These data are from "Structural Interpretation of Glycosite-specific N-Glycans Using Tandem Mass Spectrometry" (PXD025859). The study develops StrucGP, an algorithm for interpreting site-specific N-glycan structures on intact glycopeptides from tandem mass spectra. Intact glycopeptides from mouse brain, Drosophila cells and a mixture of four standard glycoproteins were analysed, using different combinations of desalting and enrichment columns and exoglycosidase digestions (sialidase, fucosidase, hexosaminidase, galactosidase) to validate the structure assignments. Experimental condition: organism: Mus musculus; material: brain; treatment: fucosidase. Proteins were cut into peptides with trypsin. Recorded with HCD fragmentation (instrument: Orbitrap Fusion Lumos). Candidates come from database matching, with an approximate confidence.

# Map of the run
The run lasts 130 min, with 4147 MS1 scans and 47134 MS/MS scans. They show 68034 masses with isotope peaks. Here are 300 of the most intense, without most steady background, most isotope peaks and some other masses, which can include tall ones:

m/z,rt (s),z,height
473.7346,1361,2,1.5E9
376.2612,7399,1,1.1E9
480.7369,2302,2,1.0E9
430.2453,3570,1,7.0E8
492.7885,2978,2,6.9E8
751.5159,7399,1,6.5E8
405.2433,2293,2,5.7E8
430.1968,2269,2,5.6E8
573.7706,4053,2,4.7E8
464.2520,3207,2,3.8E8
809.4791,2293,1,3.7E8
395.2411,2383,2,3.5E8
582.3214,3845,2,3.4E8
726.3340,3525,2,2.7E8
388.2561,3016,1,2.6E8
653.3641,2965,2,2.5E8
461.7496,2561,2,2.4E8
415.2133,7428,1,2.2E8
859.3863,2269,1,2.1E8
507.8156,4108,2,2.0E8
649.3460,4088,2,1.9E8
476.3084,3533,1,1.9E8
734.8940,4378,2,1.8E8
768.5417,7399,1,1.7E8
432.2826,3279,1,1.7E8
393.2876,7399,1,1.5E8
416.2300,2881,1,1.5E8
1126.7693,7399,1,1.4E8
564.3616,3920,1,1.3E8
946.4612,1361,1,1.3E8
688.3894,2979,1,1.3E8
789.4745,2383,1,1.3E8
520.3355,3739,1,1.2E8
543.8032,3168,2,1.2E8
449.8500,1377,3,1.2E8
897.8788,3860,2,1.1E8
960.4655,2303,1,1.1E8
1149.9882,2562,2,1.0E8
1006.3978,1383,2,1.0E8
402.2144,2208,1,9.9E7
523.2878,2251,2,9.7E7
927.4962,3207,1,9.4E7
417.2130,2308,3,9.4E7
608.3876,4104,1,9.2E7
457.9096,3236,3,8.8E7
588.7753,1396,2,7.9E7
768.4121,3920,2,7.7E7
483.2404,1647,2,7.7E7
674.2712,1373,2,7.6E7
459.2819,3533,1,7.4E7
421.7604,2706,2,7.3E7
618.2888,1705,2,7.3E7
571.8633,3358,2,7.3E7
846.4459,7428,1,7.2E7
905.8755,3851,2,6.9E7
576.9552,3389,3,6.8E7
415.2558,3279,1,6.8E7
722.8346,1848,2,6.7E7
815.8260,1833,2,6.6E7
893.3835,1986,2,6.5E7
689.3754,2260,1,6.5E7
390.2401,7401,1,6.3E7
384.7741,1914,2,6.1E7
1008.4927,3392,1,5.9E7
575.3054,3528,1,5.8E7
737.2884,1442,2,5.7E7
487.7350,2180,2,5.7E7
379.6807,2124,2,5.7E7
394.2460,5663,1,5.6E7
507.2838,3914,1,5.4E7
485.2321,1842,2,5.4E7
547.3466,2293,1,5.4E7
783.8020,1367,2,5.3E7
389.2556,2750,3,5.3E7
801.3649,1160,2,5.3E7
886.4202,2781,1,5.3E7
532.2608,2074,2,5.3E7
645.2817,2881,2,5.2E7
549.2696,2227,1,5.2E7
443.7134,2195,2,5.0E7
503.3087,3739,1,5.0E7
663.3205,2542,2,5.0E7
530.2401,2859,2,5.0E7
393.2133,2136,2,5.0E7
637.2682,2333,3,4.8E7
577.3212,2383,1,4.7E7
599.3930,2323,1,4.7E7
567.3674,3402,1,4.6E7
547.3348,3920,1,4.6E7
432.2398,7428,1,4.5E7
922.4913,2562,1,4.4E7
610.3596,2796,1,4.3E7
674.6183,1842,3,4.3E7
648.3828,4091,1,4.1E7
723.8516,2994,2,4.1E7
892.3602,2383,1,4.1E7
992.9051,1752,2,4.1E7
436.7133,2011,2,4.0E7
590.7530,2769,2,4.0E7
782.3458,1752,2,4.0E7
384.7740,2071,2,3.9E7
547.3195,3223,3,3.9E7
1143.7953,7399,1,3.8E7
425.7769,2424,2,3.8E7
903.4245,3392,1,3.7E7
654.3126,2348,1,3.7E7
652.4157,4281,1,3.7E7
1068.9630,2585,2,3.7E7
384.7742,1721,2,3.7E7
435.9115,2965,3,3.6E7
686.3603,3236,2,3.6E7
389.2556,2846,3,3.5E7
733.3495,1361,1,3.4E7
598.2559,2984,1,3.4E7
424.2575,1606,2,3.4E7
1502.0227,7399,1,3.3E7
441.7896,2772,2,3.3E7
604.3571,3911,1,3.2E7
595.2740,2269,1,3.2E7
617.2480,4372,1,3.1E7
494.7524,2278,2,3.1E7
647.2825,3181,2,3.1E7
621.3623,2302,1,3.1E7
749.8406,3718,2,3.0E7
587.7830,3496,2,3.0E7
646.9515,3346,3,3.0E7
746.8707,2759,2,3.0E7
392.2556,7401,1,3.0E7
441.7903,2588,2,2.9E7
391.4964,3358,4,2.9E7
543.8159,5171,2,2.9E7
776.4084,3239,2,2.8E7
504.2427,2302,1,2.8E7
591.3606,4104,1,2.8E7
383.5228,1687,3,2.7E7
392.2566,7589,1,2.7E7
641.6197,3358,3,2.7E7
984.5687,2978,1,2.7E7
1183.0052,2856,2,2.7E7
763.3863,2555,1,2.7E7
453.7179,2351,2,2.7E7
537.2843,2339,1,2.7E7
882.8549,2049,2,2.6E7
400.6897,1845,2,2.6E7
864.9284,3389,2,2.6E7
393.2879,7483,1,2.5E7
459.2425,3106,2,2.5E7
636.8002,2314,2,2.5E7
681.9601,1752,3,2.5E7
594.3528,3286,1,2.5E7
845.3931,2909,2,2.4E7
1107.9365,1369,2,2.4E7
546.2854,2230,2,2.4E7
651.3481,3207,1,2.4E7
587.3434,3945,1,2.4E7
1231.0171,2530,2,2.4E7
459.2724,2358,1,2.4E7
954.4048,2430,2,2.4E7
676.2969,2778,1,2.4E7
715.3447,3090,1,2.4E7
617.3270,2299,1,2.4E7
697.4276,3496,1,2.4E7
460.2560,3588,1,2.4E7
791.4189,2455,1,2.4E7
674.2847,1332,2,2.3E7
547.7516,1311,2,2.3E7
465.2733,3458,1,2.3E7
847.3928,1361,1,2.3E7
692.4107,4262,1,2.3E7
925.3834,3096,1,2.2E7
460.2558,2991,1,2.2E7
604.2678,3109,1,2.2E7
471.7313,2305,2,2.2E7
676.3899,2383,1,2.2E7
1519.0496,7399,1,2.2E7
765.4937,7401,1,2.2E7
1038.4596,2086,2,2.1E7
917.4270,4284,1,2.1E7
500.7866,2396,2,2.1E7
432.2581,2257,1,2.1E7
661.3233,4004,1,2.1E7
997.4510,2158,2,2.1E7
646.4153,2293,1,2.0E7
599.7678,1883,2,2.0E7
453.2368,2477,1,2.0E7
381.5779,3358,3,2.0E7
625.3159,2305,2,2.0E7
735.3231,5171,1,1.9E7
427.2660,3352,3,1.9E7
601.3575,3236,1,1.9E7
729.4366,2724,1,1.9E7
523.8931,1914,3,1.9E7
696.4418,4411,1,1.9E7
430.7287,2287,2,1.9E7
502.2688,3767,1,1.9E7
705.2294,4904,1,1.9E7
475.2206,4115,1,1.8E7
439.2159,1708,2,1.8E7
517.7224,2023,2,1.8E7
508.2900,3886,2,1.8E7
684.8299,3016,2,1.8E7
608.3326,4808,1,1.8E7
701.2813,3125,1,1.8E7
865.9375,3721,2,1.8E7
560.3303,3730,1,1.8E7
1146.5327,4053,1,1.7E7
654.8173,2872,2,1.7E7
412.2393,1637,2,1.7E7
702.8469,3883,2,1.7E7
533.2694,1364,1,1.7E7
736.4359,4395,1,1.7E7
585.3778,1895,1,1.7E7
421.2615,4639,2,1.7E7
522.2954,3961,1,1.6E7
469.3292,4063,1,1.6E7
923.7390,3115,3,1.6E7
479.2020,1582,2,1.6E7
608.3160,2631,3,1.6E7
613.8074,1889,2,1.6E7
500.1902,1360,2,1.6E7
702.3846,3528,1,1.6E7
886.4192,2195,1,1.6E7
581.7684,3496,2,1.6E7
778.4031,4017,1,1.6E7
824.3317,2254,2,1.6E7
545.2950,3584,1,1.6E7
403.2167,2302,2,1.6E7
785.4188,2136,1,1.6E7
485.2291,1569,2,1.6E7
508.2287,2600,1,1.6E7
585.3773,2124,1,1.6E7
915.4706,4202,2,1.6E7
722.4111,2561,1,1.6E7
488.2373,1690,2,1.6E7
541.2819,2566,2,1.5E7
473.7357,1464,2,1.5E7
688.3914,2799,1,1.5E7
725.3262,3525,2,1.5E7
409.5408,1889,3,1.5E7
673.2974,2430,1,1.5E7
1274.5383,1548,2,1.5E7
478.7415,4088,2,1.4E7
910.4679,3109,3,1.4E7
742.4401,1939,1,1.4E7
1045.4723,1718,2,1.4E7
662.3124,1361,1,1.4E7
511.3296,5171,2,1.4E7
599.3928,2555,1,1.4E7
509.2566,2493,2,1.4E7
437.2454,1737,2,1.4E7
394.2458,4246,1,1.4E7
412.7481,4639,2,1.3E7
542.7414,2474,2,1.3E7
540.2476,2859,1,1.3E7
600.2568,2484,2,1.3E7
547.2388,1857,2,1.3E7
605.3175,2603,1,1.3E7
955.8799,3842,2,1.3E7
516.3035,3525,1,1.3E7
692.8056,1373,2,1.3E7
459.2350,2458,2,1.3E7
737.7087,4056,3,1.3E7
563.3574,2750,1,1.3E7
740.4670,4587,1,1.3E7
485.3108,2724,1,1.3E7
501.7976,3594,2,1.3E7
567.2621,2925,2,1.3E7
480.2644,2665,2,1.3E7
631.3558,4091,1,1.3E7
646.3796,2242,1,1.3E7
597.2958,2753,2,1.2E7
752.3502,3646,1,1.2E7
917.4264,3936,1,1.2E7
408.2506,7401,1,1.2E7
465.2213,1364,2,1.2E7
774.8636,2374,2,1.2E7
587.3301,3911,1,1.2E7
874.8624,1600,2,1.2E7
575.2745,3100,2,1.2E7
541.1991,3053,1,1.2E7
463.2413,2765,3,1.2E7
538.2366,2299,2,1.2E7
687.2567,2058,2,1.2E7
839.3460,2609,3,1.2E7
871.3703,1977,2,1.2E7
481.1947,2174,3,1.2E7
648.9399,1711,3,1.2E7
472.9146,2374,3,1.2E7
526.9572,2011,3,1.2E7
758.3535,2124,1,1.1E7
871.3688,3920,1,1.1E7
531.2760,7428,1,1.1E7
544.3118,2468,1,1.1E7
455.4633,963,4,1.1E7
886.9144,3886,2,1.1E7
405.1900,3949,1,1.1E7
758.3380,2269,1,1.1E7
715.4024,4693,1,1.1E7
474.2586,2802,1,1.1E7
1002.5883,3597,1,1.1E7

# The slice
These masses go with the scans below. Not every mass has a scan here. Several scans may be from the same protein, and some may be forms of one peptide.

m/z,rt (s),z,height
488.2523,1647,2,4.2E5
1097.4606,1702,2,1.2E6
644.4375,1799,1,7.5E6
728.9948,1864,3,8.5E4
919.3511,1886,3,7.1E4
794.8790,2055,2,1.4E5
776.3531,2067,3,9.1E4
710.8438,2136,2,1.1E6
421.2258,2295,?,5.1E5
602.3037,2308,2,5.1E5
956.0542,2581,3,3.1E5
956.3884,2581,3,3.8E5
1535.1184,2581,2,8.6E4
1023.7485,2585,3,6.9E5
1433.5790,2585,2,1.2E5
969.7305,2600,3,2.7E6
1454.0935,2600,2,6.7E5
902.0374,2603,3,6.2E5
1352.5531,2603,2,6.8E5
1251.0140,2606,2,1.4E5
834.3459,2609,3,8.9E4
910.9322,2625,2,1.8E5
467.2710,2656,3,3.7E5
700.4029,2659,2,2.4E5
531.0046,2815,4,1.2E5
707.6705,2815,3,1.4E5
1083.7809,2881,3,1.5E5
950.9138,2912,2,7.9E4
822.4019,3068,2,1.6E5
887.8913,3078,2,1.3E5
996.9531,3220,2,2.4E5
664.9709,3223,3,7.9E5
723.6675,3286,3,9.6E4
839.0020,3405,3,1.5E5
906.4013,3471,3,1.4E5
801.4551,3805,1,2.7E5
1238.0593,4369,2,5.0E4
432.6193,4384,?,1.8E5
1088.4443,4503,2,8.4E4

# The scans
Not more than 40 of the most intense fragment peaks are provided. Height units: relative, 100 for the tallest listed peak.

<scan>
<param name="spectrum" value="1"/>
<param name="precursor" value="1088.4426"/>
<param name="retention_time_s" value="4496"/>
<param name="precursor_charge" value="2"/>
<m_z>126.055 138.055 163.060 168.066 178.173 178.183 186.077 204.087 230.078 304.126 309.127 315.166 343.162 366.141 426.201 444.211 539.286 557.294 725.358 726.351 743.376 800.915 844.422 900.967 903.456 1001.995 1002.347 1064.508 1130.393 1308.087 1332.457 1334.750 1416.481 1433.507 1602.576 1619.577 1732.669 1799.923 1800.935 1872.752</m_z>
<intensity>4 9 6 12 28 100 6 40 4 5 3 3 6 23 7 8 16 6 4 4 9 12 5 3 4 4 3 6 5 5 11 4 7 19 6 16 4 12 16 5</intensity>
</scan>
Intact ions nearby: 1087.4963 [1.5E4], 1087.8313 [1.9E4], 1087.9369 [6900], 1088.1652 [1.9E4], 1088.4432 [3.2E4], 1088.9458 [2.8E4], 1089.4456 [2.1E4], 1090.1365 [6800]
Fragment assignments: 304.13 = y3 +GNN, 1002.35 = y10, 1130.39 = y11 +Q, 1332.46 = y13 +SD, 1433.51 = y14 +T, 1619.58 = y15 +W, 1732.67 = y16 +L, 230.08 = b2 +DN, 343.16 = b3 +L, 444.21 = b4 +T, 557.29 = b5 +L, 743.38 = b6 +W, 844.42 = b7 +T, 1872.75 = b17, 1416.48 = y14-NH3, 1602.58 = y15-NH3, 426.20 = b4-H2O, 539.29 = b5-H2O, 725.36 = b6-H2O, 726.35 = b6-NH3, 315.17 = a3
Possible sequences:
1) DNLTLWTSDQQD(-h2o)DDGGEGNN	long shot
2) DNLTLWTSDQQDD(-h2o)DGGEGNN	long shot
3) DNLTLWTSDQQDDD(-h2o)GGEGNN	long shot
4) DNLTLWTSD(-h2o)QQDDDGGEGNN	long shot
Localization is not certain.
Protein: 14-3-3 protein gamma (Ywhag, P61982), if the peptide is right

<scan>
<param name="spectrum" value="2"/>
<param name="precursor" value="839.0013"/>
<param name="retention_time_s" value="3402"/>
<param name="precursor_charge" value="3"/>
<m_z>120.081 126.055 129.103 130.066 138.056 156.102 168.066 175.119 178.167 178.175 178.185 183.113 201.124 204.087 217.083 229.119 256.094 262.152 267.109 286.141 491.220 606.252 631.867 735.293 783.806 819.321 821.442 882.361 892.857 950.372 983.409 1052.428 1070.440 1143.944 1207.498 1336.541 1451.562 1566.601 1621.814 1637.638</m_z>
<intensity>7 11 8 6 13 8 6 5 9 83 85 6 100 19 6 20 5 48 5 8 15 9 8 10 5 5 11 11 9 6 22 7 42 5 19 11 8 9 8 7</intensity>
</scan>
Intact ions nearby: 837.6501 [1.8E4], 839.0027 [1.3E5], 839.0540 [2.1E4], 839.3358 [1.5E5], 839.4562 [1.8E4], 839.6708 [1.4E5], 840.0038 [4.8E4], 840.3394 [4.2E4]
Fragment assignments: 175.12 = y1 +R, 262.15 = y2 +S, 491.22 = y4 +ND, 606.25 = y5 +D, 735.29 = y6 +E, 882.36 = y7 +F, 983.41 = y8 +T, 1070.44 = y9 +S, 1207.50 = y10 +H, 1336.54 = y11 +E, 1451.56 = y12 +D, 1566.60 = y13 +D, 783.81 = y13++, 1637.64 = y14 +A, 819.32 = y14++, 892.86 = y15++ +F, 950.37 = y16++ +D, 1143.94 = y20++, 229.12 = b2 +DI, 286.14 = b3 +G, 1052.43 = y9-H2O, 201.12 = a2, 217.08 = int(SE), 267.11 = int(EH), 120.08 = immonium F
Possible sequences:
1) DIGSENDFADDEHSTFEDNDSR	near certain
Protein: Sodium channel protein type 2 subunit alpha (Scn2a, B1AWN6)

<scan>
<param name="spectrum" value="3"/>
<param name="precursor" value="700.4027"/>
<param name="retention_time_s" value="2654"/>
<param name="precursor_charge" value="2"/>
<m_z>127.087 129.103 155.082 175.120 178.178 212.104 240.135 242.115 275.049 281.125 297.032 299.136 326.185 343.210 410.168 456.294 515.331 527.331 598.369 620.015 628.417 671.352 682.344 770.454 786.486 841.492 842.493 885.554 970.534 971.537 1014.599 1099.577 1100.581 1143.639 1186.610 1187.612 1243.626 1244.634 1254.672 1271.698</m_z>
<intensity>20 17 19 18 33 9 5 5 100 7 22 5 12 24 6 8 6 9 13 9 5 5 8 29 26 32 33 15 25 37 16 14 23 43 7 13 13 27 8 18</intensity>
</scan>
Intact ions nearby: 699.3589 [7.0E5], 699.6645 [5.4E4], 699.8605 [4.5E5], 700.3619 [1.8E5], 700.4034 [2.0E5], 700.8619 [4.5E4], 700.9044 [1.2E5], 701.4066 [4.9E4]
Fragment assignments: 175.12 = y1 +R, 515.33 = y4 +VIQ, 628.42 = y5 +I, 786.49 = y7 +SA, 885.55 = y8 +V, 1014.60 = y9 +E, 1143.64 = y10 +E, 1271.70 = y11 +Q, 1254.67 = y11-NH3, 240.14 = b2-NH3
Possible sequences:
1) KQEEVSAIVIQR	very likely
Protein: Sodium channel protein type 2 subunit alpha (Scn2a, B1AWN6)

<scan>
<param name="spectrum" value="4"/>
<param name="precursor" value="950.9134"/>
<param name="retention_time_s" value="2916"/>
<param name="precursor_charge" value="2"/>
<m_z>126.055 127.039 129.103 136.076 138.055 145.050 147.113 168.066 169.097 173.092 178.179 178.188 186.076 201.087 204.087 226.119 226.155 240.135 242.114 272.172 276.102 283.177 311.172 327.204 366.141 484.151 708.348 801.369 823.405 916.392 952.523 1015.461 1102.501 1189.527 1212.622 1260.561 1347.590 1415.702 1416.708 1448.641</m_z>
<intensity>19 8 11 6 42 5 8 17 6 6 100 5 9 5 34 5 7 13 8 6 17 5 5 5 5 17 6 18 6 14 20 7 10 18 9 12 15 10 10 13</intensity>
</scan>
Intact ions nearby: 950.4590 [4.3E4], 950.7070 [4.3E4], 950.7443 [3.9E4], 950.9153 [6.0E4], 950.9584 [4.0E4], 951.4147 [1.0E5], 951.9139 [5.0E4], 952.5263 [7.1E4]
Fragment assignments: 276.10 = y2 +PC(cam), 801.37 = y7, 916.39 = y8 +D, 1015.46 = y9 +V, 1102.50 = y10 +S, 1189.53 = y11 +S, 1260.56 = y12 +A, 1347.59 = y13 +S, 1448.64 = y14 +T, 173.09 = b2 +TA, 242.11 = b3-H3PO4
Possible sequences:
1) TAS(ph)LTSASSVDGSRPQPC(cam)	very likely
2) T(ph)ASLTSASSVDGSRPQPC(cam)	long shot
Localization is not certain.
Protein: Protein NDRG4 (Ndrg4, Q8BTG7)

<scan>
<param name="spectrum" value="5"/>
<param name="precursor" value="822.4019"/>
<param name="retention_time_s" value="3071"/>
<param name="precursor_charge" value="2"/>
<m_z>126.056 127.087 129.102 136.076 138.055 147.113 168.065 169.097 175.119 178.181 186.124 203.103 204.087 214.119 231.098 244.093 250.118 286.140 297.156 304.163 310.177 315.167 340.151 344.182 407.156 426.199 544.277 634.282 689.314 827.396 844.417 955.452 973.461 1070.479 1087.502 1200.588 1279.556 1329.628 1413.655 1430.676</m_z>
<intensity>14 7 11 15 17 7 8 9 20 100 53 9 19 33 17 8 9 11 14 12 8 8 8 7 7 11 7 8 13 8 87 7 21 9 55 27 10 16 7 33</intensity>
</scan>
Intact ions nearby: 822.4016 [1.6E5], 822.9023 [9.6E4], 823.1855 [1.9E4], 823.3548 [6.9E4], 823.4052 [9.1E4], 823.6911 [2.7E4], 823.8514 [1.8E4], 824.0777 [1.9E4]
Fragment assignments: 175.12 = y1 +R, 304.16 = y2 +E, 634.28 = y5 +SNE, 844.42 = y7 +PL, 973.46 = y8 +E, 1087.50 = y9 +N, 1200.59 = y10 +L, 1329.63 = y11 +E, 1430.68 = y12 +T, 214.12 = b2 +NV, 315.17 = b3 +T, 827.40 = y7-NH3, 955.45 = y8-H2O, 1070.48 = y9-NH3, 1413.66 = y12-NH3, 297.16 = b3-H2O, 426.20 = b4-H2O, 186.12 = a2, 203.10 = int(TE-CO), 231.10 = int(TE), 244.09 = int(NE), 344.18 = int(TEL)
Possible sequences:
1) NVTELNEPLSNEER	near certain
Protein: 14-3-3 protein gamma (Ywhag, P61982)

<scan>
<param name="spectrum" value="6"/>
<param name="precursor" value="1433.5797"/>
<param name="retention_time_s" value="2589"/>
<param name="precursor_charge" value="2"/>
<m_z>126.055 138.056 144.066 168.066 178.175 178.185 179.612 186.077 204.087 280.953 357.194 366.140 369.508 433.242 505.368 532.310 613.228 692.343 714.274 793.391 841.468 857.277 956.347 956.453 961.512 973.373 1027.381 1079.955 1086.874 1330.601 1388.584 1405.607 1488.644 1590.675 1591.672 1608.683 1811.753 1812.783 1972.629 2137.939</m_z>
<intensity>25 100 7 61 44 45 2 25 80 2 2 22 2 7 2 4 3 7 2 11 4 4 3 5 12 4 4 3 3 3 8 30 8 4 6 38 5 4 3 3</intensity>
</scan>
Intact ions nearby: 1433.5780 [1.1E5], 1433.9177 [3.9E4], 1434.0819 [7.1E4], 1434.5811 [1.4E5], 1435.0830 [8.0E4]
Fragment assignments: 433.24 = y4, 532.31 = y5 +V, 692.34 = y6 +C(cam), 793.39 = y7 +T, 956.45 = y8 +Y, 613.23 = b5, 714.27 = b6 +T, 973.37 = b8 +C(cam)V, 857.28 = b7-NH3, 956.35 = b8-NH3, 1027.38 = b9-NH3, 138.06 = oxonium HexNAc fragment, 144.07 = oxonium HexNAc fragment, 168.07 = oxonium HexNAc-2H2O, 186.08 = oxonium HexNAc-H2O, 204.09 = oxonium HexNAc, 366.14 = oxonium HexHexNAc, 1405.61 = Y0, 1608.68 = Y1
Possible sequences:
1) DYGN(HexNAc4Hex4)YTC(cam)VATNK	very likely
Protein: Opioid-binding protein/cell adhesion molecule (OPCML, P11834, Bos taurus)

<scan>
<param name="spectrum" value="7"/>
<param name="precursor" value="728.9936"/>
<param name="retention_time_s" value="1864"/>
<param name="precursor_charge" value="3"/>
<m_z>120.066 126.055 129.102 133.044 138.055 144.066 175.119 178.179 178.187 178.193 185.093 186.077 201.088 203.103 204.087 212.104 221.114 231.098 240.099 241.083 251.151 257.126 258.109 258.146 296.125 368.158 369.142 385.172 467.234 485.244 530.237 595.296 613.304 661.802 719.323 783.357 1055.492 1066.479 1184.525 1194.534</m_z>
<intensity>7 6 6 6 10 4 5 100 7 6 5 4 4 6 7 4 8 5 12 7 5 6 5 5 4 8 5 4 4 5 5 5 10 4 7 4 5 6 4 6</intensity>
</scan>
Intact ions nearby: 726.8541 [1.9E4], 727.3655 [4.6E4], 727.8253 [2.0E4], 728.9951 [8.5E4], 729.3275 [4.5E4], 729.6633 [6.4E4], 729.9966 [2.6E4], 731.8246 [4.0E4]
Fragment assignments: 120.07 = y1 +T, 221.11 = y2 +T, 1066.48 = b9, 1194.53 = b10 +Q, 661.80 = b11++ +Q, 203.10 = y2-H2O, 133.04 = immonium C(cam)
Possible sequences:
1) AAC(cam)EQLHQQQQQQQEETT	very likely
Protein: Transcriptional activator protein Pur-alpha (Pura, P42669)

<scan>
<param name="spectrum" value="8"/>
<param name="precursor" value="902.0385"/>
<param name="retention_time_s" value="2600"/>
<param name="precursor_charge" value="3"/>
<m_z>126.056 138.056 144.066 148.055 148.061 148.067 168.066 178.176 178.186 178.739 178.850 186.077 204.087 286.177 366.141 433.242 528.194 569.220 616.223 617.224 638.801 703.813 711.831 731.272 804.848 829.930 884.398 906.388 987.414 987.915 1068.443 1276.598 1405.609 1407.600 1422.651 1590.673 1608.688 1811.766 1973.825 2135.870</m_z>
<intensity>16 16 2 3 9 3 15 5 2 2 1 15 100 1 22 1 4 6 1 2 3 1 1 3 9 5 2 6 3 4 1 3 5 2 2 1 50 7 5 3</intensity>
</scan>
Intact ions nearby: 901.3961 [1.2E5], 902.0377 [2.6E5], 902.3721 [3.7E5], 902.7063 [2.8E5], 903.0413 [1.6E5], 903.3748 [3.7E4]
Fragment assignments: no ion series assigned
Possible sequences: no confident match

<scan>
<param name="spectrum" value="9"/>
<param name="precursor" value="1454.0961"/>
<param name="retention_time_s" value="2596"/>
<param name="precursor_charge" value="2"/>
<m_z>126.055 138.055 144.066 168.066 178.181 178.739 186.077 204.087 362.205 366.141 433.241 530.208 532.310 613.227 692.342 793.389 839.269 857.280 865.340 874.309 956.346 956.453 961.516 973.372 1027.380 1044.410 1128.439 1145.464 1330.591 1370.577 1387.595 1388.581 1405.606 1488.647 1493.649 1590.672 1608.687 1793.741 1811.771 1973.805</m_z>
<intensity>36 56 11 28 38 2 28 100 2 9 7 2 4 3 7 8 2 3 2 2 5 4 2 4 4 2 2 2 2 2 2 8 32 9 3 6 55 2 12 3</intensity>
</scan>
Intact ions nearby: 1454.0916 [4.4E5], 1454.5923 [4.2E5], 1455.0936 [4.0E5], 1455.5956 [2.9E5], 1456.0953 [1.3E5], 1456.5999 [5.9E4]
Fragment assignments: 362.21 = y3 +TNK, 433.24 = y4 +A, 532.31 = y5 +V, 692.34 = y6 +C(cam), 793.39 = y7 +T, 956.45 = y8 +Y, 613.23 = b5, 874.31 = b7 +TC(cam), 973.37 = b8 +V, 1044.41 = b9 +A, 1145.46 = b10 +T, 857.28 = b7-NH3, 956.35 = b8-NH3, 1027.38 = b9-NH3, 1128.44 = b10-NH3, 138.06 = oxonium HexNAc fragment, 144.07 = oxonium HexNAc fragment, 168.07 = oxonium HexNAc-2H2O, 186.08 = oxonium HexNAc-H2O, 204.09 = oxonium HexNAc, 366.14 = oxonium HexHexNAc, 1405.61 = Y0, 1608.69 = Y1, 1811.77 = Y2
Possible sequences:
1) DYGNYTC(cam)VATNK, glycosylated (about 1502 Da of glycan, composition uncertain)	very likely
Protein: Opioid-binding protein/cell adhesion molecule (OPCML, P11834, Bos taurus)

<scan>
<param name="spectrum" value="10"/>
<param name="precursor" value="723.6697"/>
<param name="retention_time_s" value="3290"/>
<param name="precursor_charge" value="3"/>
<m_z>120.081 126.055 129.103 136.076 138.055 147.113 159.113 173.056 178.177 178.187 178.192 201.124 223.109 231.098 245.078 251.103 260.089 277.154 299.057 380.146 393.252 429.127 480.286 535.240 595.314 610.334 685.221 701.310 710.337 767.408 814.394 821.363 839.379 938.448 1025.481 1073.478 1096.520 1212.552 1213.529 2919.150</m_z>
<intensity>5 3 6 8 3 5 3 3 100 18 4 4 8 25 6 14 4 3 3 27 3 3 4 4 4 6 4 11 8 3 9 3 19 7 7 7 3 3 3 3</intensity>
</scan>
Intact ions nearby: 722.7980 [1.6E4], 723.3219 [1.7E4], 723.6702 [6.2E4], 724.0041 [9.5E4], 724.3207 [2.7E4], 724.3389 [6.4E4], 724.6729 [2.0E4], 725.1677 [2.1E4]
Fragment assignments: 147.11 = y1 +K, 393.25 = y3 +FV, 480.29 = y4 +S, 595.31 = y5 +D, 710.34 = y6 +D, 839.38 = y7 +E, 938.45 = y8 +V, 1025.48 = y9 +S, 1096.52 = y10 +A, 701.31 = b6, 814.39 = b7 +L, 1073.48 = b10 +SGD, 129.10 = y1-H2O, 821.36 = y7-H2O, 120.08 = b2-H2O++, 1213.53 = b12-H2O, 260.09 = int(SGD)
Possible sequences:
1) KQEADELSGDASVEDDSFVK	near certain
Protein: SAFB-like transcription modulator (Sltm, Q8CH25)

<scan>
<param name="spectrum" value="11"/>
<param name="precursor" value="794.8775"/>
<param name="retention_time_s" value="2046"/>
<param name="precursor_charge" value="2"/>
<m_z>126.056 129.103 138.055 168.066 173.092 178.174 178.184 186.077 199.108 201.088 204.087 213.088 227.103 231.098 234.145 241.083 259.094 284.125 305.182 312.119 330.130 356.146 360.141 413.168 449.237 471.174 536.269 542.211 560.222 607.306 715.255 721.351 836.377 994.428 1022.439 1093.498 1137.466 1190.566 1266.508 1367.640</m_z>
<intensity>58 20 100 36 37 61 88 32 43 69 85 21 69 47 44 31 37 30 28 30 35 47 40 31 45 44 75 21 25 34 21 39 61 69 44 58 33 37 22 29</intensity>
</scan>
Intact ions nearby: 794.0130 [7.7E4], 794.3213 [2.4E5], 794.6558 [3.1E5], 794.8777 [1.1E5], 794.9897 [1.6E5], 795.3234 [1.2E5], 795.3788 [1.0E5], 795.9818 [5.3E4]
Fragment assignments: 994.43 = y8, 1093.50 = y9 +V
Possible sequences:
1) ASISHVTC(cam)VDQSER	toss-up
Protein: Phospholipid transfer protein C2CD2L (C2cd2l, Q80X80), if the peptide is right
Likely also present: AETEEAEEPEEDGEDNASGSASK (3+, m/z 794.32): 201.09 = b2, 234.15 = y2, 305.18 = y3, 449.24 = y5, 536.27 = y6, 560.22 = b5, 607.31 = y7, 721.35 = y8, 836.38 = y9, 1022.44 = y11, 1137.47 = y12, 1266.51 = y13

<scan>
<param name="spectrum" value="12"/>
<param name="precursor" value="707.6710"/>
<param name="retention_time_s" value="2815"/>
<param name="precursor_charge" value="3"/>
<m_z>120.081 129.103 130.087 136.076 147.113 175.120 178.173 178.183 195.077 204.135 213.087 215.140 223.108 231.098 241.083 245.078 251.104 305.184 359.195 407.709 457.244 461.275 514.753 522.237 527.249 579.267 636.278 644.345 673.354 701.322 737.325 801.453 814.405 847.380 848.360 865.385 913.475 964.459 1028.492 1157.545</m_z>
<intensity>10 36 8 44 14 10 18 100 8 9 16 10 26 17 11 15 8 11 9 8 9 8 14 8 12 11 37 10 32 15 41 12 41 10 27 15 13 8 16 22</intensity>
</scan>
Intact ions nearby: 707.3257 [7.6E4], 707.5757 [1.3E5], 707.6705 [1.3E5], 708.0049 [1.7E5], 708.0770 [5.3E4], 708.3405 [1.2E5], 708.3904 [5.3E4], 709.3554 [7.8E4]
Fragment assignments: 147.11 = y1 +K, 204.14 = y2 +G, 305.18 = y3 +T, 522.24 = y5 +GC(cam), 579.27 = y6 +G, 636.28 = y7 +G, 737.33 = y8 +T, 865.39 = y9 +Q, 964.46 = y10 +V, 701.32 = b6, 814.41 = b7 +L, 407.71 = b7++, 913.48 = b8 +V, 457.24 = b8++, 1028.49 = b9 +D, 514.75 = b9++, 1157.55 = b10 +E, 129.10 = y1-H2O, 130.09 = y1-NH3, 847.38 = y9-H2O, 848.36 = y9-NH3, 245.08 = int(DE), 120.08 = immonium F
Possible sequences:
1) KHGC(cam)AFLVDEVQTGGGC(cam)TGK	near certain
Protein: 4-aminobutyrate aminotransferase, mitochondrial (Abat, P61922)

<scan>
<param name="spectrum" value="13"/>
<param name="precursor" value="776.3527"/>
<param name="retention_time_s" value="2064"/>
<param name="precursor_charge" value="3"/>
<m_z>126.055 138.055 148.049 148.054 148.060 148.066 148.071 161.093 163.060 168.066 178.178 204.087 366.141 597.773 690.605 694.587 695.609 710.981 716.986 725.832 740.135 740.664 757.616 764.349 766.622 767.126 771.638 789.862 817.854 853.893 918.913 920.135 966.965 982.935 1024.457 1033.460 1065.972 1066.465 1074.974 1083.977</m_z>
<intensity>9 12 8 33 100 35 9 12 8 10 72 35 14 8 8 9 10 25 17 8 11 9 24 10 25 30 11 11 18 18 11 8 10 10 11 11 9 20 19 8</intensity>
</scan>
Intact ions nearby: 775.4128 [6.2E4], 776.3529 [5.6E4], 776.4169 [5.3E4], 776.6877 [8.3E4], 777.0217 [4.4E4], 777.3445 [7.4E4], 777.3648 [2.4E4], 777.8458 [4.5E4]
Fragment assignments: 161.09 = y2 +AA, 597.77 = b10++, 725.83 = b12++ +QQ, 789.86 = b13++ +Q, 853.89 = b14++ +Q, 982.94 = b16++ +EE, 1033.46 = b17++ +T, 1083.98 = b18++ +T, 1024.46 = b17-H2O++, 1074.97 = b18-H2O++
Possible sequences:
1) AAC(cam)EQLHQQQQQQQEETTAA	very likely
Protein: Transcriptional activator protein Pur-alpha (Pura, P42669)

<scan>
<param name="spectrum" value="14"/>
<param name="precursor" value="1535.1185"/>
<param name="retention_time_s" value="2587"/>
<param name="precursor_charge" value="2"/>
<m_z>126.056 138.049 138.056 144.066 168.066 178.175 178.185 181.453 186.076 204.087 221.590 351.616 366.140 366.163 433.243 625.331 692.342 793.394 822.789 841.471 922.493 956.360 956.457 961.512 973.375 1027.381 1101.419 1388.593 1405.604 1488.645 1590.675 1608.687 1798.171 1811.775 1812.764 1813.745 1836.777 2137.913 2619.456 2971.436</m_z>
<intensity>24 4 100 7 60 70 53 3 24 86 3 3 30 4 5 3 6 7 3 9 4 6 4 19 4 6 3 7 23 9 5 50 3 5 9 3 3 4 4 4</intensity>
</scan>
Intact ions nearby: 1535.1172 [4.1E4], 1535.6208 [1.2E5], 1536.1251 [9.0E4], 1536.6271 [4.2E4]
Fragment assignments: 433.24 = y4, 692.34 = y6 +C(cam)V, 793.39 = y7 +T, 956.46 = y8 +Y, 973.38 = b8, 956.36 = b8-NH3, 1027.38 = b9-NH3, 138.06 = oxonium HexNAc fragment, 144.07 = oxonium HexNAc fragment, 168.07 = oxonium HexNAc-2H2O, 186.08 = oxonium HexNAc-H2O, 204.09 = oxonium HexNAc, 366.14 = oxonium HexHexNAc, 1405.60 = Y0, 1608.69 = Y1, 1811.78 = Y2, 1812.76 = Y2 M+1
Possible sequences:
1) DYGN(HexNAc5Hex4)YTC(cam)VATNK	very likely
Protein: Opioid-binding protein/cell adhesion molecule (OPCML, P11834, Bos taurus)

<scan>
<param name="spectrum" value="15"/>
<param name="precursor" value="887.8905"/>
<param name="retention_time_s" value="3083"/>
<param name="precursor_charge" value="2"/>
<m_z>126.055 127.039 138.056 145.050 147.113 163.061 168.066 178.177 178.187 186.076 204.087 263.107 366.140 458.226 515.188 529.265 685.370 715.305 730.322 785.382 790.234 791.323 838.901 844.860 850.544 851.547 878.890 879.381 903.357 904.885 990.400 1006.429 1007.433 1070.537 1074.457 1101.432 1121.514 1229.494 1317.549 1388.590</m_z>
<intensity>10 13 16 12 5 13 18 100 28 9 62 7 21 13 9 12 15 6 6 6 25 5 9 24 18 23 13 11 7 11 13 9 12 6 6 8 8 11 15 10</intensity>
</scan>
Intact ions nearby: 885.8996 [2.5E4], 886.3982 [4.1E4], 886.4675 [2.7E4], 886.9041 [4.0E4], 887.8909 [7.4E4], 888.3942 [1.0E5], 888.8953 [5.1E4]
Fragment assignments: 147.11 = y1 +K, 515.19 = y4 +SNS(ph), 715.31 = y6 +SL, 990.40 = y9 +SGM, 1317.55 = y12 +AQQ, 1388.59 = y13 +A, 730.32 = y14++ +A, 458.23 = b5, 529.27 = b6 +A, 785.38 = b8 +QQ, 1101.43 = y10-NH3, 1229.49 = y11-NH3, 838.90 = parent-H3PO4++, 878.89 = parent-H2O++, 879.38 = parent-NH3++
Possible sequences:
1) SDIAAAQQSGMSLSNS(ph)K	toss-up
2) SDIAAAQQSGMSLS(ph)NSK	long shot
Localization is not certain.
Protein: Septin 8 (Septin8, B1AQZ0)

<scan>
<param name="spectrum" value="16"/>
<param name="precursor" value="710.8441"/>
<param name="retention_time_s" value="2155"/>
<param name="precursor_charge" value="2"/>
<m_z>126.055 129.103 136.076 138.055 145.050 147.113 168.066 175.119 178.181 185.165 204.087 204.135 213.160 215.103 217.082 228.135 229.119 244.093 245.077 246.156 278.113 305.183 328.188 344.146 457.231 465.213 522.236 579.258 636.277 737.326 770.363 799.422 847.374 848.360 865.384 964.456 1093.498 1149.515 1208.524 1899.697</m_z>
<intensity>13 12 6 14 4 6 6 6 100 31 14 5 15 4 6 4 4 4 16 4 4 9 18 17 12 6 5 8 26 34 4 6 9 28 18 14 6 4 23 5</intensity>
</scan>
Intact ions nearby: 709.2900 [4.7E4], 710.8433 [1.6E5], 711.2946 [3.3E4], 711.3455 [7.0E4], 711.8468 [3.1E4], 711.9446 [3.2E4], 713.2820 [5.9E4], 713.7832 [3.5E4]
Against scan 12, this peptide measures about 700.32 Da lighter. Shared peaks include scan 12's y2, y3, y5, y6, y7, y8, y9 and y10. Shifted by that mass: scan 12's b8 to 213.16 (b2 here), b10 to 457.23 (b4 here).
Fragment assignments: 147.11 = y1 +K, 204.14 = y2 +G, 305.18 = y3 +T, 465.21 = y4 +C(cam), 522.24 = y5 +G, 579.26 = y6 +G, 636.28 = y7 +G, 737.33 = y8 +T, 865.38 = y9 +Q, 964.46 = y10 +V, 1093.50 = y11 +E, 1208.52 = y12 +D, 213.16 = b2 +LV, 328.19 = b3 +D, 457.23 = b4 +E, 129.10 = y1-H2O, 847.37 = y9-H2O, 848.36 = y9-NH3, 185.17 = a2, 215.10 = int(VD), 217.08 = int(DE-CO), 228.14 = int(VQ), 229.12 = int(EV), 245.08 = int(DE), 344.15 = int(VDE)
Possible sequences:
1) LVDEVQTGGGC(cam)TGK	near certain
Protein: 4-aminobutyrate aminotransferase, mitochondrial (Abat, P61922)

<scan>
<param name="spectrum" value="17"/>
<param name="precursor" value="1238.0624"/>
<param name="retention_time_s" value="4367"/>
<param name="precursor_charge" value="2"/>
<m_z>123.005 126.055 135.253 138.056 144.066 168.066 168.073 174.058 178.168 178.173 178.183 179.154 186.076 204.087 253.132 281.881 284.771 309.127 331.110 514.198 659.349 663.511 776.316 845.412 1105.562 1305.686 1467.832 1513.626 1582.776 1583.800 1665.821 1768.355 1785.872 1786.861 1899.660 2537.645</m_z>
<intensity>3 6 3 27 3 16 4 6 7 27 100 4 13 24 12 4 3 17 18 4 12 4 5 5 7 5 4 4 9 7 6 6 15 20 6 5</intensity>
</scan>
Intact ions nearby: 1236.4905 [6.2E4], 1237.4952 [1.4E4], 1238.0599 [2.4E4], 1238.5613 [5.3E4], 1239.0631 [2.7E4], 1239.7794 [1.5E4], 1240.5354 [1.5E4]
Fragment assignments: 659.35 = y5, 845.41 = y7 +AD, 1105.56 = y9 +FL, 1305.69 = y11 +SI, 138.06 = oxonium HexNAc fragment, 144.07 = oxonium HexNAc fragment, 168.07 = oxonium HexNAc-2H2O, 186.08 = oxonium HexNAc-H2O, 204.09 = oxonium HexNAc, 1582.78 = Y0, 1785.87 = Y1, 1786.86 = Y1 M+1
Possible sequences:
1) N(HexNAc2Hex3)YSIFLADINQER	very likely
Protein: Palmitoyl-protein thioesterase 1 (Ppt1, O88531)

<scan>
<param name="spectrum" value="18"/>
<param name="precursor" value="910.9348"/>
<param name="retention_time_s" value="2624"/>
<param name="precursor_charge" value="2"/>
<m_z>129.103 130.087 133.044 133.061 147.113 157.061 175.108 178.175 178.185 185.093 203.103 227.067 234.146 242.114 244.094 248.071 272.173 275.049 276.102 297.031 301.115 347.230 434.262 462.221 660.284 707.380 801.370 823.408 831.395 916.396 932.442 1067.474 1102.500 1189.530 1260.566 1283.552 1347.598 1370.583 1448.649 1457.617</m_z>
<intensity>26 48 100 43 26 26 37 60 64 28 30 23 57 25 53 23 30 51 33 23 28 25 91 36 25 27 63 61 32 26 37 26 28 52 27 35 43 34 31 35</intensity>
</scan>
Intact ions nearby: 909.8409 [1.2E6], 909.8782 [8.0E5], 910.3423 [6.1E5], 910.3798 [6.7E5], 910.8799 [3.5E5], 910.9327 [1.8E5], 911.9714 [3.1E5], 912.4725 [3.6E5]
Relative to scan 4, the neutral mass is about 79.96 Da lighter. Shared peaks include scan 4's y2, y7, y8, y10, y11, y12, y13 and y14.
Fragment assignments: 276.10 = y2 +PC(cam), 801.37 = y7, 916.40 = y8 +D, 1102.50 = y10 +SV, 1189.53 = y11 +S, 1260.57 = y12 +A, 1347.60 = y13 +S, 1448.65 = y14 +T, 242.11 = b3-H2O, 133.04 = immonium C(cam)
Possible sequences:
1) TASLTSASSVDGSRPQPC(cam)	very likely
Protein: Protein NDRG4 (Ndrg4, Q8BTG7)

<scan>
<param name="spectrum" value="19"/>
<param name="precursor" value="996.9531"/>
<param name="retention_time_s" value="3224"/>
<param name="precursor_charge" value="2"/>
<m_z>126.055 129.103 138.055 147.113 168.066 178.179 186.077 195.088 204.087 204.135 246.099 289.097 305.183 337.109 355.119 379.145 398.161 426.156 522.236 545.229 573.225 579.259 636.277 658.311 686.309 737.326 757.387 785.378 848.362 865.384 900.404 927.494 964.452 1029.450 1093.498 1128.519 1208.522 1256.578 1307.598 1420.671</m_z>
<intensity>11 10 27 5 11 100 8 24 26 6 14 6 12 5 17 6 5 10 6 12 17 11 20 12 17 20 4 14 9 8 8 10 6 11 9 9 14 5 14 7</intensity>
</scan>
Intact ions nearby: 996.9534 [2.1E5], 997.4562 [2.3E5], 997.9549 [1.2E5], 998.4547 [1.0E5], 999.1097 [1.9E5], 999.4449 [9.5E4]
Compared with scan 12, the neutral mass is about 128.10 Da lighter. The peaks in common include scan 12's y2, y3, y5, y6, y7, y8, y9 and y10. Moved by the same mass: that scan's b6 to 573.23 (b5 here), b7 to 686.31 (b6 here), b8 to 785.38 (b7 here), b9 to 900.40 (b8 here), b10 to 1029.45 (b9 here).
Fragment assignments: 147.11 = y1 +K, 204.14 = y2 +G, 305.18 = y3 +T, 522.24 = y5 +GC(cam), 579.26 = y6 +G, 636.28 = y7 +G, 737.33 = y8 +T, 865.38 = y9 +Q, 964.45 = y10 +V, 1093.50 = y11 +E, 1208.52 = y12 +D, 1307.60 = y13 +V, 1420.67 = y14 +L, 195.09 = b2 +HG, 355.12 = b3 +C(cam), 426.16 = b4 +A, 573.23 = b5 +F, 686.31 = b6 +L, 785.38 = b7 +V, 900.40 = b8 +D, 1029.45 = b9 +E, 1128.52 = b10 +V, 1256.58 = b11 +Q, 129.10 = y1-H2O, 848.36 = y9-NH3, 337.11 = b3-H2O, 398.16 = a4, 545.23 = a5, 658.31 = a6, 757.39 = a7, 289.10 = int(GC(cam)A), 379.15 = int(C(cam)AF)
Possible sequences:
1) HGC(cam)AFLVDEVQTGGGC(cam)TGK	near certain
Protein: 4-aminobutyrate aminotransferase, mitochondrial (Abat, P61922)

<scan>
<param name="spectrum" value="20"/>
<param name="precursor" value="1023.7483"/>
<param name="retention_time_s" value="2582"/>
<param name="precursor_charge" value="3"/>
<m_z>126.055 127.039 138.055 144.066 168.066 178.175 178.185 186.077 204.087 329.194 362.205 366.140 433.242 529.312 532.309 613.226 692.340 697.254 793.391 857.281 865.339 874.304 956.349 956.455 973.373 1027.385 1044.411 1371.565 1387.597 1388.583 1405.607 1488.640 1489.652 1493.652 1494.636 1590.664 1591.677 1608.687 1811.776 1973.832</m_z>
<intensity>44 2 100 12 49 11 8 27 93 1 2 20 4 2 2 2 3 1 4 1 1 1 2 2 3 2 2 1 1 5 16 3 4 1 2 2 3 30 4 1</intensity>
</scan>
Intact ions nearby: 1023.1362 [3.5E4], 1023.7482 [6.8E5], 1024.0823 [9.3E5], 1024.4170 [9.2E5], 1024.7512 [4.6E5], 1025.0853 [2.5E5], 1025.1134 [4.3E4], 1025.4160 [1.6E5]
Fragment assignments: 362.21 = y3 +TNK, 433.24 = y4 +A, 532.31 = y5 +V, 692.34 = y6 +C(cam), 793.39 = y7 +T, 956.46 = y8 +Y, 613.23 = b5, 874.30 = b7 +TC(cam), 973.37 = b8 +V, 1044.41 = b9 +A, 697.25 = b6-NH3, 857.28 = b7-NH3, 956.35 = b8-NH3, 1027.39 = b9-NH3, 138.06 = oxonium HexNAc fragment, 144.07 = oxonium HexNAc fragment, 168.07 = oxonium HexNAc-2H2O, 186.08 = oxonium HexNAc-H2O, 204.09 = oxonium HexNAc, 366.14 = oxonium HexHexNAc, 1405.61 = Y0, 1608.69 = Y1, 1811.78 = Y2, 1973.83 = Y3
Possible sequences:
1) DYGN(HexNAc5Hex4)YTC(cam)VATNK	very likely
Protein: Opioid-binding protein/cell adhesion molecule (OPCML, P11834, Bos taurus)

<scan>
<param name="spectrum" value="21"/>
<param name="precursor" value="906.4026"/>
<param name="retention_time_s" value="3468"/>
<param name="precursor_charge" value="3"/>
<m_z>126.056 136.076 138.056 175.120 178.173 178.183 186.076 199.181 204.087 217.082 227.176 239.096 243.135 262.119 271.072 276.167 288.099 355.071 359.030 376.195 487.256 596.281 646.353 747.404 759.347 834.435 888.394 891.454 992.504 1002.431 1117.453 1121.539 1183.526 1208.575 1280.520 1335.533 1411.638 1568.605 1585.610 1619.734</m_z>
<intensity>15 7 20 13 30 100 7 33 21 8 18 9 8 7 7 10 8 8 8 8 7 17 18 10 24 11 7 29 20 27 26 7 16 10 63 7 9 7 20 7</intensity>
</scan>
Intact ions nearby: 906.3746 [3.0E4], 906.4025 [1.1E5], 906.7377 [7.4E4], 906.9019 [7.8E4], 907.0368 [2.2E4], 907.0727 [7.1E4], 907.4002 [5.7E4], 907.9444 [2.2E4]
Fragment assignments: 175.12 = y1 +R, 276.17 = y2 +T, 646.35 = y6, 747.40 = y7 +T, 834.44 = y8 +S, 891.45 = y9 +G, 992.50 = y10 +T, 1121.54 = y11 +E, 1208.58 = y12 +S, 596.28 = y12-NH3++, 1183.53 = b11-H3PO4, 1411.64 = b13-H3PO4
Possible sequences:
1) S(ph)DISERPSVDDVESETGSTGALETR	toss-up
2) SDIS(ph)ERPSVDDVESETGSTGALETR	long shot
3) SDISERPS(ph)VDDVESETGSTGALETR	long shot
Localization is not certain.
Protein: Phospholipid transfer protein C2CD2L (C2cd2l, Q80X80)

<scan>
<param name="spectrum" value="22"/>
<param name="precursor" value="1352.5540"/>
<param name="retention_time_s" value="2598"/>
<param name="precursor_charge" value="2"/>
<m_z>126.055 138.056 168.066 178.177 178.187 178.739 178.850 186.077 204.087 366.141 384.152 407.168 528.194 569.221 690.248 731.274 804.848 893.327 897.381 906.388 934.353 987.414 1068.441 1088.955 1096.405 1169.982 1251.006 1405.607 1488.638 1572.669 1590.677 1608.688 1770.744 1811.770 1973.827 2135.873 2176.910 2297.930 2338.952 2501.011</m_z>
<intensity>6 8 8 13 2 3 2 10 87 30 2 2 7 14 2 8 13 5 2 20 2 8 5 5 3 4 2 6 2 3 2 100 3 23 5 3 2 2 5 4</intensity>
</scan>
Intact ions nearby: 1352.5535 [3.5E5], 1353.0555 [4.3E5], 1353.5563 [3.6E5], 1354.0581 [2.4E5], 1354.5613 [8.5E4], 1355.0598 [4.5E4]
Fragment assignments: no ion series assigned
Possible sequences: not identified

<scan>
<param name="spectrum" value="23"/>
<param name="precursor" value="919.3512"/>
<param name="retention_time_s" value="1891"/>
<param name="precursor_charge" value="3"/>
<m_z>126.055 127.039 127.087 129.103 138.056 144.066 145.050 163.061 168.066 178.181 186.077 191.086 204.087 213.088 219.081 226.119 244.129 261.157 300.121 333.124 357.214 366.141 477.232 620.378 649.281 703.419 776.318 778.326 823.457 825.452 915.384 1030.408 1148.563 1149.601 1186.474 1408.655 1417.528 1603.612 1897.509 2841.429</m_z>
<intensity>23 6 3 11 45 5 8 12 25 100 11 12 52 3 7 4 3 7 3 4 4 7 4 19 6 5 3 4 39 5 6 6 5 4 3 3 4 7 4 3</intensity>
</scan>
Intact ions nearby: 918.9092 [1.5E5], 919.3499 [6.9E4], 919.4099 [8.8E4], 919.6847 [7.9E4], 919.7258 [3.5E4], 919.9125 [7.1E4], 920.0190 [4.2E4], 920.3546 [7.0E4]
Fragment assignments: 261.16 = y2 +NK, 477.23 = y4 +SE, 649.28 = y6 +GD, 778.33 = y7 +E, 915.38 = y8 +H, 1030.41 = y9 +D, 1417.53 = y12 +EEE, 1603.61 = y14 +GE, 219.08 = b2 +M(ox)A, 333.12 = b3 +N, 129.10 = y1-H2O, 244.13 = y2-NH3, 191.09 = a2
Possible sequences:
1) M(ox)ANDSTETSEAGEEEEDHEGDSENK	very likely
Protein: Synaptic vesicle membrane protein VAT-1 homolog-like (Vat1l, Q80TB8)

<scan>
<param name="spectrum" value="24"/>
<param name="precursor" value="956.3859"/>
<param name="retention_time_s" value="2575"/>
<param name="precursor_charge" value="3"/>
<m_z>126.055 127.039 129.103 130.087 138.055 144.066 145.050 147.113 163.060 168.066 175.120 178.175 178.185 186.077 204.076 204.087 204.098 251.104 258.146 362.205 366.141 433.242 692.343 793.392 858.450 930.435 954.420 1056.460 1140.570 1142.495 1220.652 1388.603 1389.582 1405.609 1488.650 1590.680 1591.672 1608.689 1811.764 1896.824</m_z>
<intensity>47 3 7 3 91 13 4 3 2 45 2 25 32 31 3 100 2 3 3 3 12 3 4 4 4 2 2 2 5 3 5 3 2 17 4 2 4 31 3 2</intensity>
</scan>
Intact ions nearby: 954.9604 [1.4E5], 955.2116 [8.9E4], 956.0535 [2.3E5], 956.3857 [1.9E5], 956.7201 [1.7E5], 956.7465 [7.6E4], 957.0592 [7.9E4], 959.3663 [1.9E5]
Fragment assignments: 147.11 = y1 +K, 362.21 = y3 +TN, 433.24 = y4 +A, 692.34 = y6 +C(cam)V, 793.39 = y7 +T, 129.10 = y1-H2O, 130.09 = y1-NH3, 258.15 = y5-NH3++, 251.10 = a2, 138.06 = oxonium HexNAc fragment, 144.07 = oxonium HexNAc fragment, 168.07 = oxonium HexNAc-2H2O, 186.08 = oxonium HexNAc-H2O, 204.09 = oxonium HexNAc, 366.14 = oxonium HexHexNAc, 1405.61 = Y0, 1608.69 = Y1, 1811.76 = Y2
Possible sequences:
1) DYGN(HexNAc4Hex4)YTC(cam)VATNK with an M+1 precursor	very likely
Protein: Opioid-binding protein/cell adhesion molecule (OPCML, P11834, Bos taurus)

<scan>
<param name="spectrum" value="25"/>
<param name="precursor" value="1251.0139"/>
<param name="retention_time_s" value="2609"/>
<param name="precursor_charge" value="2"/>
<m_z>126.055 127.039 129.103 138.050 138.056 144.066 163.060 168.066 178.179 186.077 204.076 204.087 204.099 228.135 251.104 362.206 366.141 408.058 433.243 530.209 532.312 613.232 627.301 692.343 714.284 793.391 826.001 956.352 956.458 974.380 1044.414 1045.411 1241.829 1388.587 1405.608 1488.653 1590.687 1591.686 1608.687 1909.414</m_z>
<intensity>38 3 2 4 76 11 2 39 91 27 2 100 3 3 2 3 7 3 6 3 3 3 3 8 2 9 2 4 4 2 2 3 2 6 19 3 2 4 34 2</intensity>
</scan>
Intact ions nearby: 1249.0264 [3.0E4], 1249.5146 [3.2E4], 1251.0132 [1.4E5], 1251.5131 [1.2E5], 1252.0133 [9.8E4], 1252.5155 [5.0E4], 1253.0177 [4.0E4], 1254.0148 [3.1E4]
Fragment assignments: 362.21 = y3 +TNK, 433.24 = y4 +A, 532.31 = y5 +V, 692.34 = y6 +C(cam), 793.39 = y7 +T, 956.46 = y8 +Y, 613.23 = b5, 1044.41 = b9, 129.10 = y1-H2O, 956.35 = b8-NH3, 251.10 = a2, 138.06 = oxonium HexNAc fragment, 144.07 = oxonium HexNAc fragment, 168.07 = oxonium HexNAc-2H2O, 186.08 = oxonium HexNAc-H2O, 204.09 = oxonium HexNAc, 366.14 = oxonium HexHexNAc, 1405.61 = Y0, 1608.69 = Y1
Possible sequences:
1) DYGNYTC(cam)VATNK, glycosylated (about 1095 Da of glycan, composition uncertain)	very likely
Protein: Opioid-binding protein/cell adhesion molecule (OPCML, P11834, Bos taurus)

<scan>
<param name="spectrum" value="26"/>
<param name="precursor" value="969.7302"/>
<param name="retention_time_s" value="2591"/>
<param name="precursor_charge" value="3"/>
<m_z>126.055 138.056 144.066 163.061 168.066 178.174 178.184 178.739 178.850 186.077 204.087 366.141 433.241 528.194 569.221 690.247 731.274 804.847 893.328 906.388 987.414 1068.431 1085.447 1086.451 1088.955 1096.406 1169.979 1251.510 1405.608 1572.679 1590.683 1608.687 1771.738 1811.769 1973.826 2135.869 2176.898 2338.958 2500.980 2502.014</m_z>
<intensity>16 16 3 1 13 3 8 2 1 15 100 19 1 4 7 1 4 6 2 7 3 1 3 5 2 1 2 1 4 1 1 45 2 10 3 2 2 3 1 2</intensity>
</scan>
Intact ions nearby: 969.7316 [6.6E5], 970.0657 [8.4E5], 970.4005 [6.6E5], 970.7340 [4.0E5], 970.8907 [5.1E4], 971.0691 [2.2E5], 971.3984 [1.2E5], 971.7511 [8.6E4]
Fragment assignments: no ion series assigned
Possible sequences: no peptide assigned

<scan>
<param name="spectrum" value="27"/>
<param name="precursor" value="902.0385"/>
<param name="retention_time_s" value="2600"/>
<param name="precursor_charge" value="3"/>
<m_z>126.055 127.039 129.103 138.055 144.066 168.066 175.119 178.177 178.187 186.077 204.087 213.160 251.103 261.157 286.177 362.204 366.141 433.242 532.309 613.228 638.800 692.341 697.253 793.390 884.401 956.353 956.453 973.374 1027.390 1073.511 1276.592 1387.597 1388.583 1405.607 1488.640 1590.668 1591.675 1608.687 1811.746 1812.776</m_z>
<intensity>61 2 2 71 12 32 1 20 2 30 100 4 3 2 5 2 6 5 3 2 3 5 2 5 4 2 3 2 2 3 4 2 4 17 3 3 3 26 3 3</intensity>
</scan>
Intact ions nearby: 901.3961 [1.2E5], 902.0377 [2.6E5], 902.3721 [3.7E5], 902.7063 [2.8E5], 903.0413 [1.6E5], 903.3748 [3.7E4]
Fragment assignments: 261.16 = y2 +NK, 362.20 = y3 +T, 433.24 = y4 +A, 532.31 = y5 +V, 692.34 = y6 +C(cam), 793.39 = y7 +T, 956.45 = y8 +Y, 613.23 = b5, 973.37 = b8 +TC(cam)V, 129.10 = y1-H2O, 697.25 = b6-NH3, 956.35 = b8-NH3, 1027.39 = b9-NH3, 251.10 = a2, 138.06 = oxonium HexNAc fragment, 144.07 = oxonium HexNAc fragment, 168.07 = oxonium HexNAc-2H2O, 186.08 = oxonium HexNAc-H2O, 204.09 = oxonium HexNAc, 366.14 = oxonium HexHexNAc, 1405.61 = Y0, 1608.69 = Y1
Possible sequences:
1) DYGNYTC(cam)VATNK plus an N-glycan near 1298 Da; its composition is open	very likely
Protein: Opioid-binding protein/cell adhesion molecule (OPCML, P11834, Bos taurus)

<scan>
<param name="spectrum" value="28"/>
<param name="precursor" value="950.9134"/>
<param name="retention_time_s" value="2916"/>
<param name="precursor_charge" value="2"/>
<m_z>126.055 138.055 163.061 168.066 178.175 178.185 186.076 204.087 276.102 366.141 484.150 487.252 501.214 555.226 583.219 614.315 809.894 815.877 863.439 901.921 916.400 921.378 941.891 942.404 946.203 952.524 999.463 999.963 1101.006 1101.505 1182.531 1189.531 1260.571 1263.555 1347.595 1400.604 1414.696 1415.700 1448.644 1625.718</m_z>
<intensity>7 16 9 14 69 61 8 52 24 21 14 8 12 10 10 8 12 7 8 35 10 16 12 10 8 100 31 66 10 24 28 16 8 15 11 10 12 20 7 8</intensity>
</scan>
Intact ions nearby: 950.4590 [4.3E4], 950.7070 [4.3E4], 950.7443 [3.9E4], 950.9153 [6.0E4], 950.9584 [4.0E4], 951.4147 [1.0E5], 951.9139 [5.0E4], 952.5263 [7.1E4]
The same precursor as scan 4 and at about the same time. Shared peaks include that scan's y2, y8, y11, y12, y13 and y14.
Fragment assignments: 276.10 = y2 +PC(cam), 501.21 = y4 +PQ, 916.40 = y8, 1189.53 = y11 +SSV, 1260.57 = y12 +A, 1347.60 = y13 +S, 1448.64 = y14 +T, 1400.60 = b14, 1625.72 = b16 +PQ, 815.88 = y16-H3PO4++, 614.32 = b7-H3PO4, 901.92 = parent-H3PO4++, 942.40 = parent-NH3++
Possible sequences:
1) TAS(ph)LTSASSVDGSRPQPC(cam)	toss-up
2) T(ph)ASLTSASSVDGSRPQPC(cam)	long shot
3) TASLT(ph)SASSVDGSRPQPC(cam)	long shot
Localization is not certain.
Protein: Protein NDRG4 (Ndrg4, Q8BTG7)

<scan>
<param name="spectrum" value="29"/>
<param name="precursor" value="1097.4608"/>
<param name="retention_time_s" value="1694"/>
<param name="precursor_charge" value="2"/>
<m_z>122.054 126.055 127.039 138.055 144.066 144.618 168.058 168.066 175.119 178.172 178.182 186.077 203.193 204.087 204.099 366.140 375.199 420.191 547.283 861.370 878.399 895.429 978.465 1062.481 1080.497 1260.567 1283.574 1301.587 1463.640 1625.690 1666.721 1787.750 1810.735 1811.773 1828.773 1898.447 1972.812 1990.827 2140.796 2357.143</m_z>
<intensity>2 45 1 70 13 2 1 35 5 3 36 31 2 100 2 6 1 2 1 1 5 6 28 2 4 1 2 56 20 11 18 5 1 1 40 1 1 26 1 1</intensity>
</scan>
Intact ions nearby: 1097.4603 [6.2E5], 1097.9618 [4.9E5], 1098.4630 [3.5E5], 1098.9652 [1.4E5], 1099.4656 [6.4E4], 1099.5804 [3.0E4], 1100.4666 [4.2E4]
Fragment assignments: 175.12 = y1 +R, 375.20 = y3 +AE, 547.28 = y5 +AT, 420.19 = b4, 138.06 = oxonium HexNAc fragment, 144.07 = oxonium HexNAc fragment, 168.07 = oxonium HexNAc-2H2O, 186.08 = oxonium HexNAc-H2O, 204.09 = oxonium HexNAc, 366.14 = oxonium HexHexNAc, 895.43 = Y0, 1301.59 = Y2, 1463.64 = Y3, 1625.69 = Y4, 1787.75 = Y5
Possible sequences:
1) SFN(HexNAc4Hex3)ATAER	very likely
Protein: Neural cell adhesion molecule 2 (Ncam2, O35136)

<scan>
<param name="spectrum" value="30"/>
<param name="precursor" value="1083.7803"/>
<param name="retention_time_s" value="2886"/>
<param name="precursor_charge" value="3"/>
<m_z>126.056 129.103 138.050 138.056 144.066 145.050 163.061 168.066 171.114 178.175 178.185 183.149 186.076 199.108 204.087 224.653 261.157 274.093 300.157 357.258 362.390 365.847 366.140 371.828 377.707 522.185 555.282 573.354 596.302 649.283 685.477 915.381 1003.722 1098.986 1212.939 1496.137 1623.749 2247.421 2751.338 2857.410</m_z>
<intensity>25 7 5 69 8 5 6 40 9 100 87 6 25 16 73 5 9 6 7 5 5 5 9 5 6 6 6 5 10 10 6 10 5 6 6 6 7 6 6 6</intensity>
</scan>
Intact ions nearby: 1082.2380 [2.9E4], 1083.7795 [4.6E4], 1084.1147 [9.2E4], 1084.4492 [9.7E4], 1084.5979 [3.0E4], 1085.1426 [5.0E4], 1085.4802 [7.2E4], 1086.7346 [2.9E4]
Relative to scan 23, this peptide measures about 493.29 Da heavier. The peaks in common include scan 23's y2, y6 and y8.
Fragment assignments: 261.16 = y2 +NK, 649.28 = y6, 915.38 = y8 +HE, 199.11 = b2 +TP, 300.16 = b3 +T, 129.10 = y1-H2O, 171.11 = a2
Possible sequences:
1) TPTPLMANDSTETSEAGEEEEDHEGDSENK	toss-up
Protein: Synaptic vesicle membrane protein VAT-1 homolog-like (Vat1l, Q80TB8), if the peptide is right

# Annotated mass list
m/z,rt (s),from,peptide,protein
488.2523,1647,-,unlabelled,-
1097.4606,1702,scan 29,SFN(HexNAc4Hex3)ATAER,Ncam2
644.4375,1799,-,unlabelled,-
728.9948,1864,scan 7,AAC(cam)EQLHQQQQQQQEETT,Pura
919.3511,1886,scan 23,M(ox)ANDSTETSEAGEEEEDHEGDSENK,Vat1l
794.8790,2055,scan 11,ASISHVTC(cam)VDQSER (uncertain),"C2cd2l, if the peptide is right"
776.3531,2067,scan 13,AAC(cam)EQLHQQQQQQQEETTAA,Pura
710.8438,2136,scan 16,LVDEVQTGGGC(cam)TGK,Abat
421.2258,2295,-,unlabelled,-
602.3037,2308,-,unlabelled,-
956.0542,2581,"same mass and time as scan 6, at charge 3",DYGN(HexNAc4Hex4)YTC(cam)VATNK,OPCML
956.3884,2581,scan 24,DYGN(HexNAc4Hex4)YTC(cam)VATNK with an M+1 precursor,OPCML
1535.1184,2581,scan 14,DYGN(HexNAc5Hex4)YTC(cam)VATNK,OPCML
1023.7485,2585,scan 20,DYGN(HexNAc5Hex4)YTC(cam)VATNK,OPCML
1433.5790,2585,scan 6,DYGN(HexNAc4Hex4)YTC(cam)VATNK,OPCML
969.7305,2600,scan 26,unlabelled,-
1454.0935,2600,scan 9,"DYGNYTC(cam)VATNK, glycosylated (about 1502 Da of glycan, composition uncertain)",OPCML
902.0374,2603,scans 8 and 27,DYGNYTC(cam)VATNK carrying about 1298 Da of N-glycan of unsettled composition,OPCML
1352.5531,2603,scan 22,unlabelled,-
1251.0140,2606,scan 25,"DYGNYTC(cam)VATNK with an N-glycan of about 1095 Da, composition not settled",OPCML
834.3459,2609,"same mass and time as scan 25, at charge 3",DYGNYTC(cam)VATNK plus an N-glycan near 1095 Da; its composition is open,OPCML
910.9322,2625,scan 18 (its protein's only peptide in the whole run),TASLTSASSVDGSRPQPC(cam),Ndrg4 (rests on one peptide)
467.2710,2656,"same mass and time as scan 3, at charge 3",KQEEVSAIVIQR,Scn2a
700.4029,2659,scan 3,KQEEVSAIVIQR,Scn2a
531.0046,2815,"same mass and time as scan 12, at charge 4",KHGC(cam)AFLVDEVQTGGGC(cam)TGK,Abat
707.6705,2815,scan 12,KHGC(cam)AFLVDEVQTGGGC(cam)TGK,Abat
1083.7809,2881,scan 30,TPTPLMANDSTETSEAGEEEEDHEGDSENK (uncertain),"Vat1l, if the peptide is right"
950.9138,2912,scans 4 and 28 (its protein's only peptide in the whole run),TAS(ph)LTSASSVDGSRPQPC(cam) (site uncertain),Ndrg4 (rests on one peptide)
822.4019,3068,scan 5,NVTELNEPLSNEER,Ywhag
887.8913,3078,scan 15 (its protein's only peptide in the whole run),SDIAAAQQSGMSLSNS(ph)K (site uncertain),Septin8 (rests on one peptide)
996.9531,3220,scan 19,HGC(cam)AFLVDEVQTGGGC(cam)TGK,Abat
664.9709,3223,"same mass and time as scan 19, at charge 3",HGC(cam)AFLVDEVQTGGGC(cam)TGK,Abat
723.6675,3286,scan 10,KQEADELSGDASVEDDSFVK,Sltm
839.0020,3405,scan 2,DIGSENDFADDEHSTFEDNDSR,Scn2a
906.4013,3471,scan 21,S(ph)DISERPSVDDVESETGSTGALETR (site uncertain),C2cd2l
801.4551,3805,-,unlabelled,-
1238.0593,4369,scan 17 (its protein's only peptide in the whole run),N(HexNAc2Hex3)YSIFLADINQER,Ppt1 (rests on one peptide)
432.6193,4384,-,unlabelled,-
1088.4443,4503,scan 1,DNLTLWTSDQQD(-h2o)DDGGEGNN (only a guess),"Ywhag, if the peptide is right"

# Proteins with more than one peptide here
- Scans 2 and 3: 2 peptides of Sodium channel protein type 2 subunit alpha (Scn2a, B1AWN6). These scans cover residues 586-607 and 1904-1915 of its 2006 residues.
- Scans 7 and 13: 2 peptides of Transcriptional activator protein Pur-alpha (Pura, P42669). These scans cover residues 289-308 of its 321 residues.
- Scans 12, 16 and 19: 3 peptides of 4-aminobutyrate aminotransferase, mitochondrial (Abat, P61922). These scans cover residues 318-337 of its 500 residues.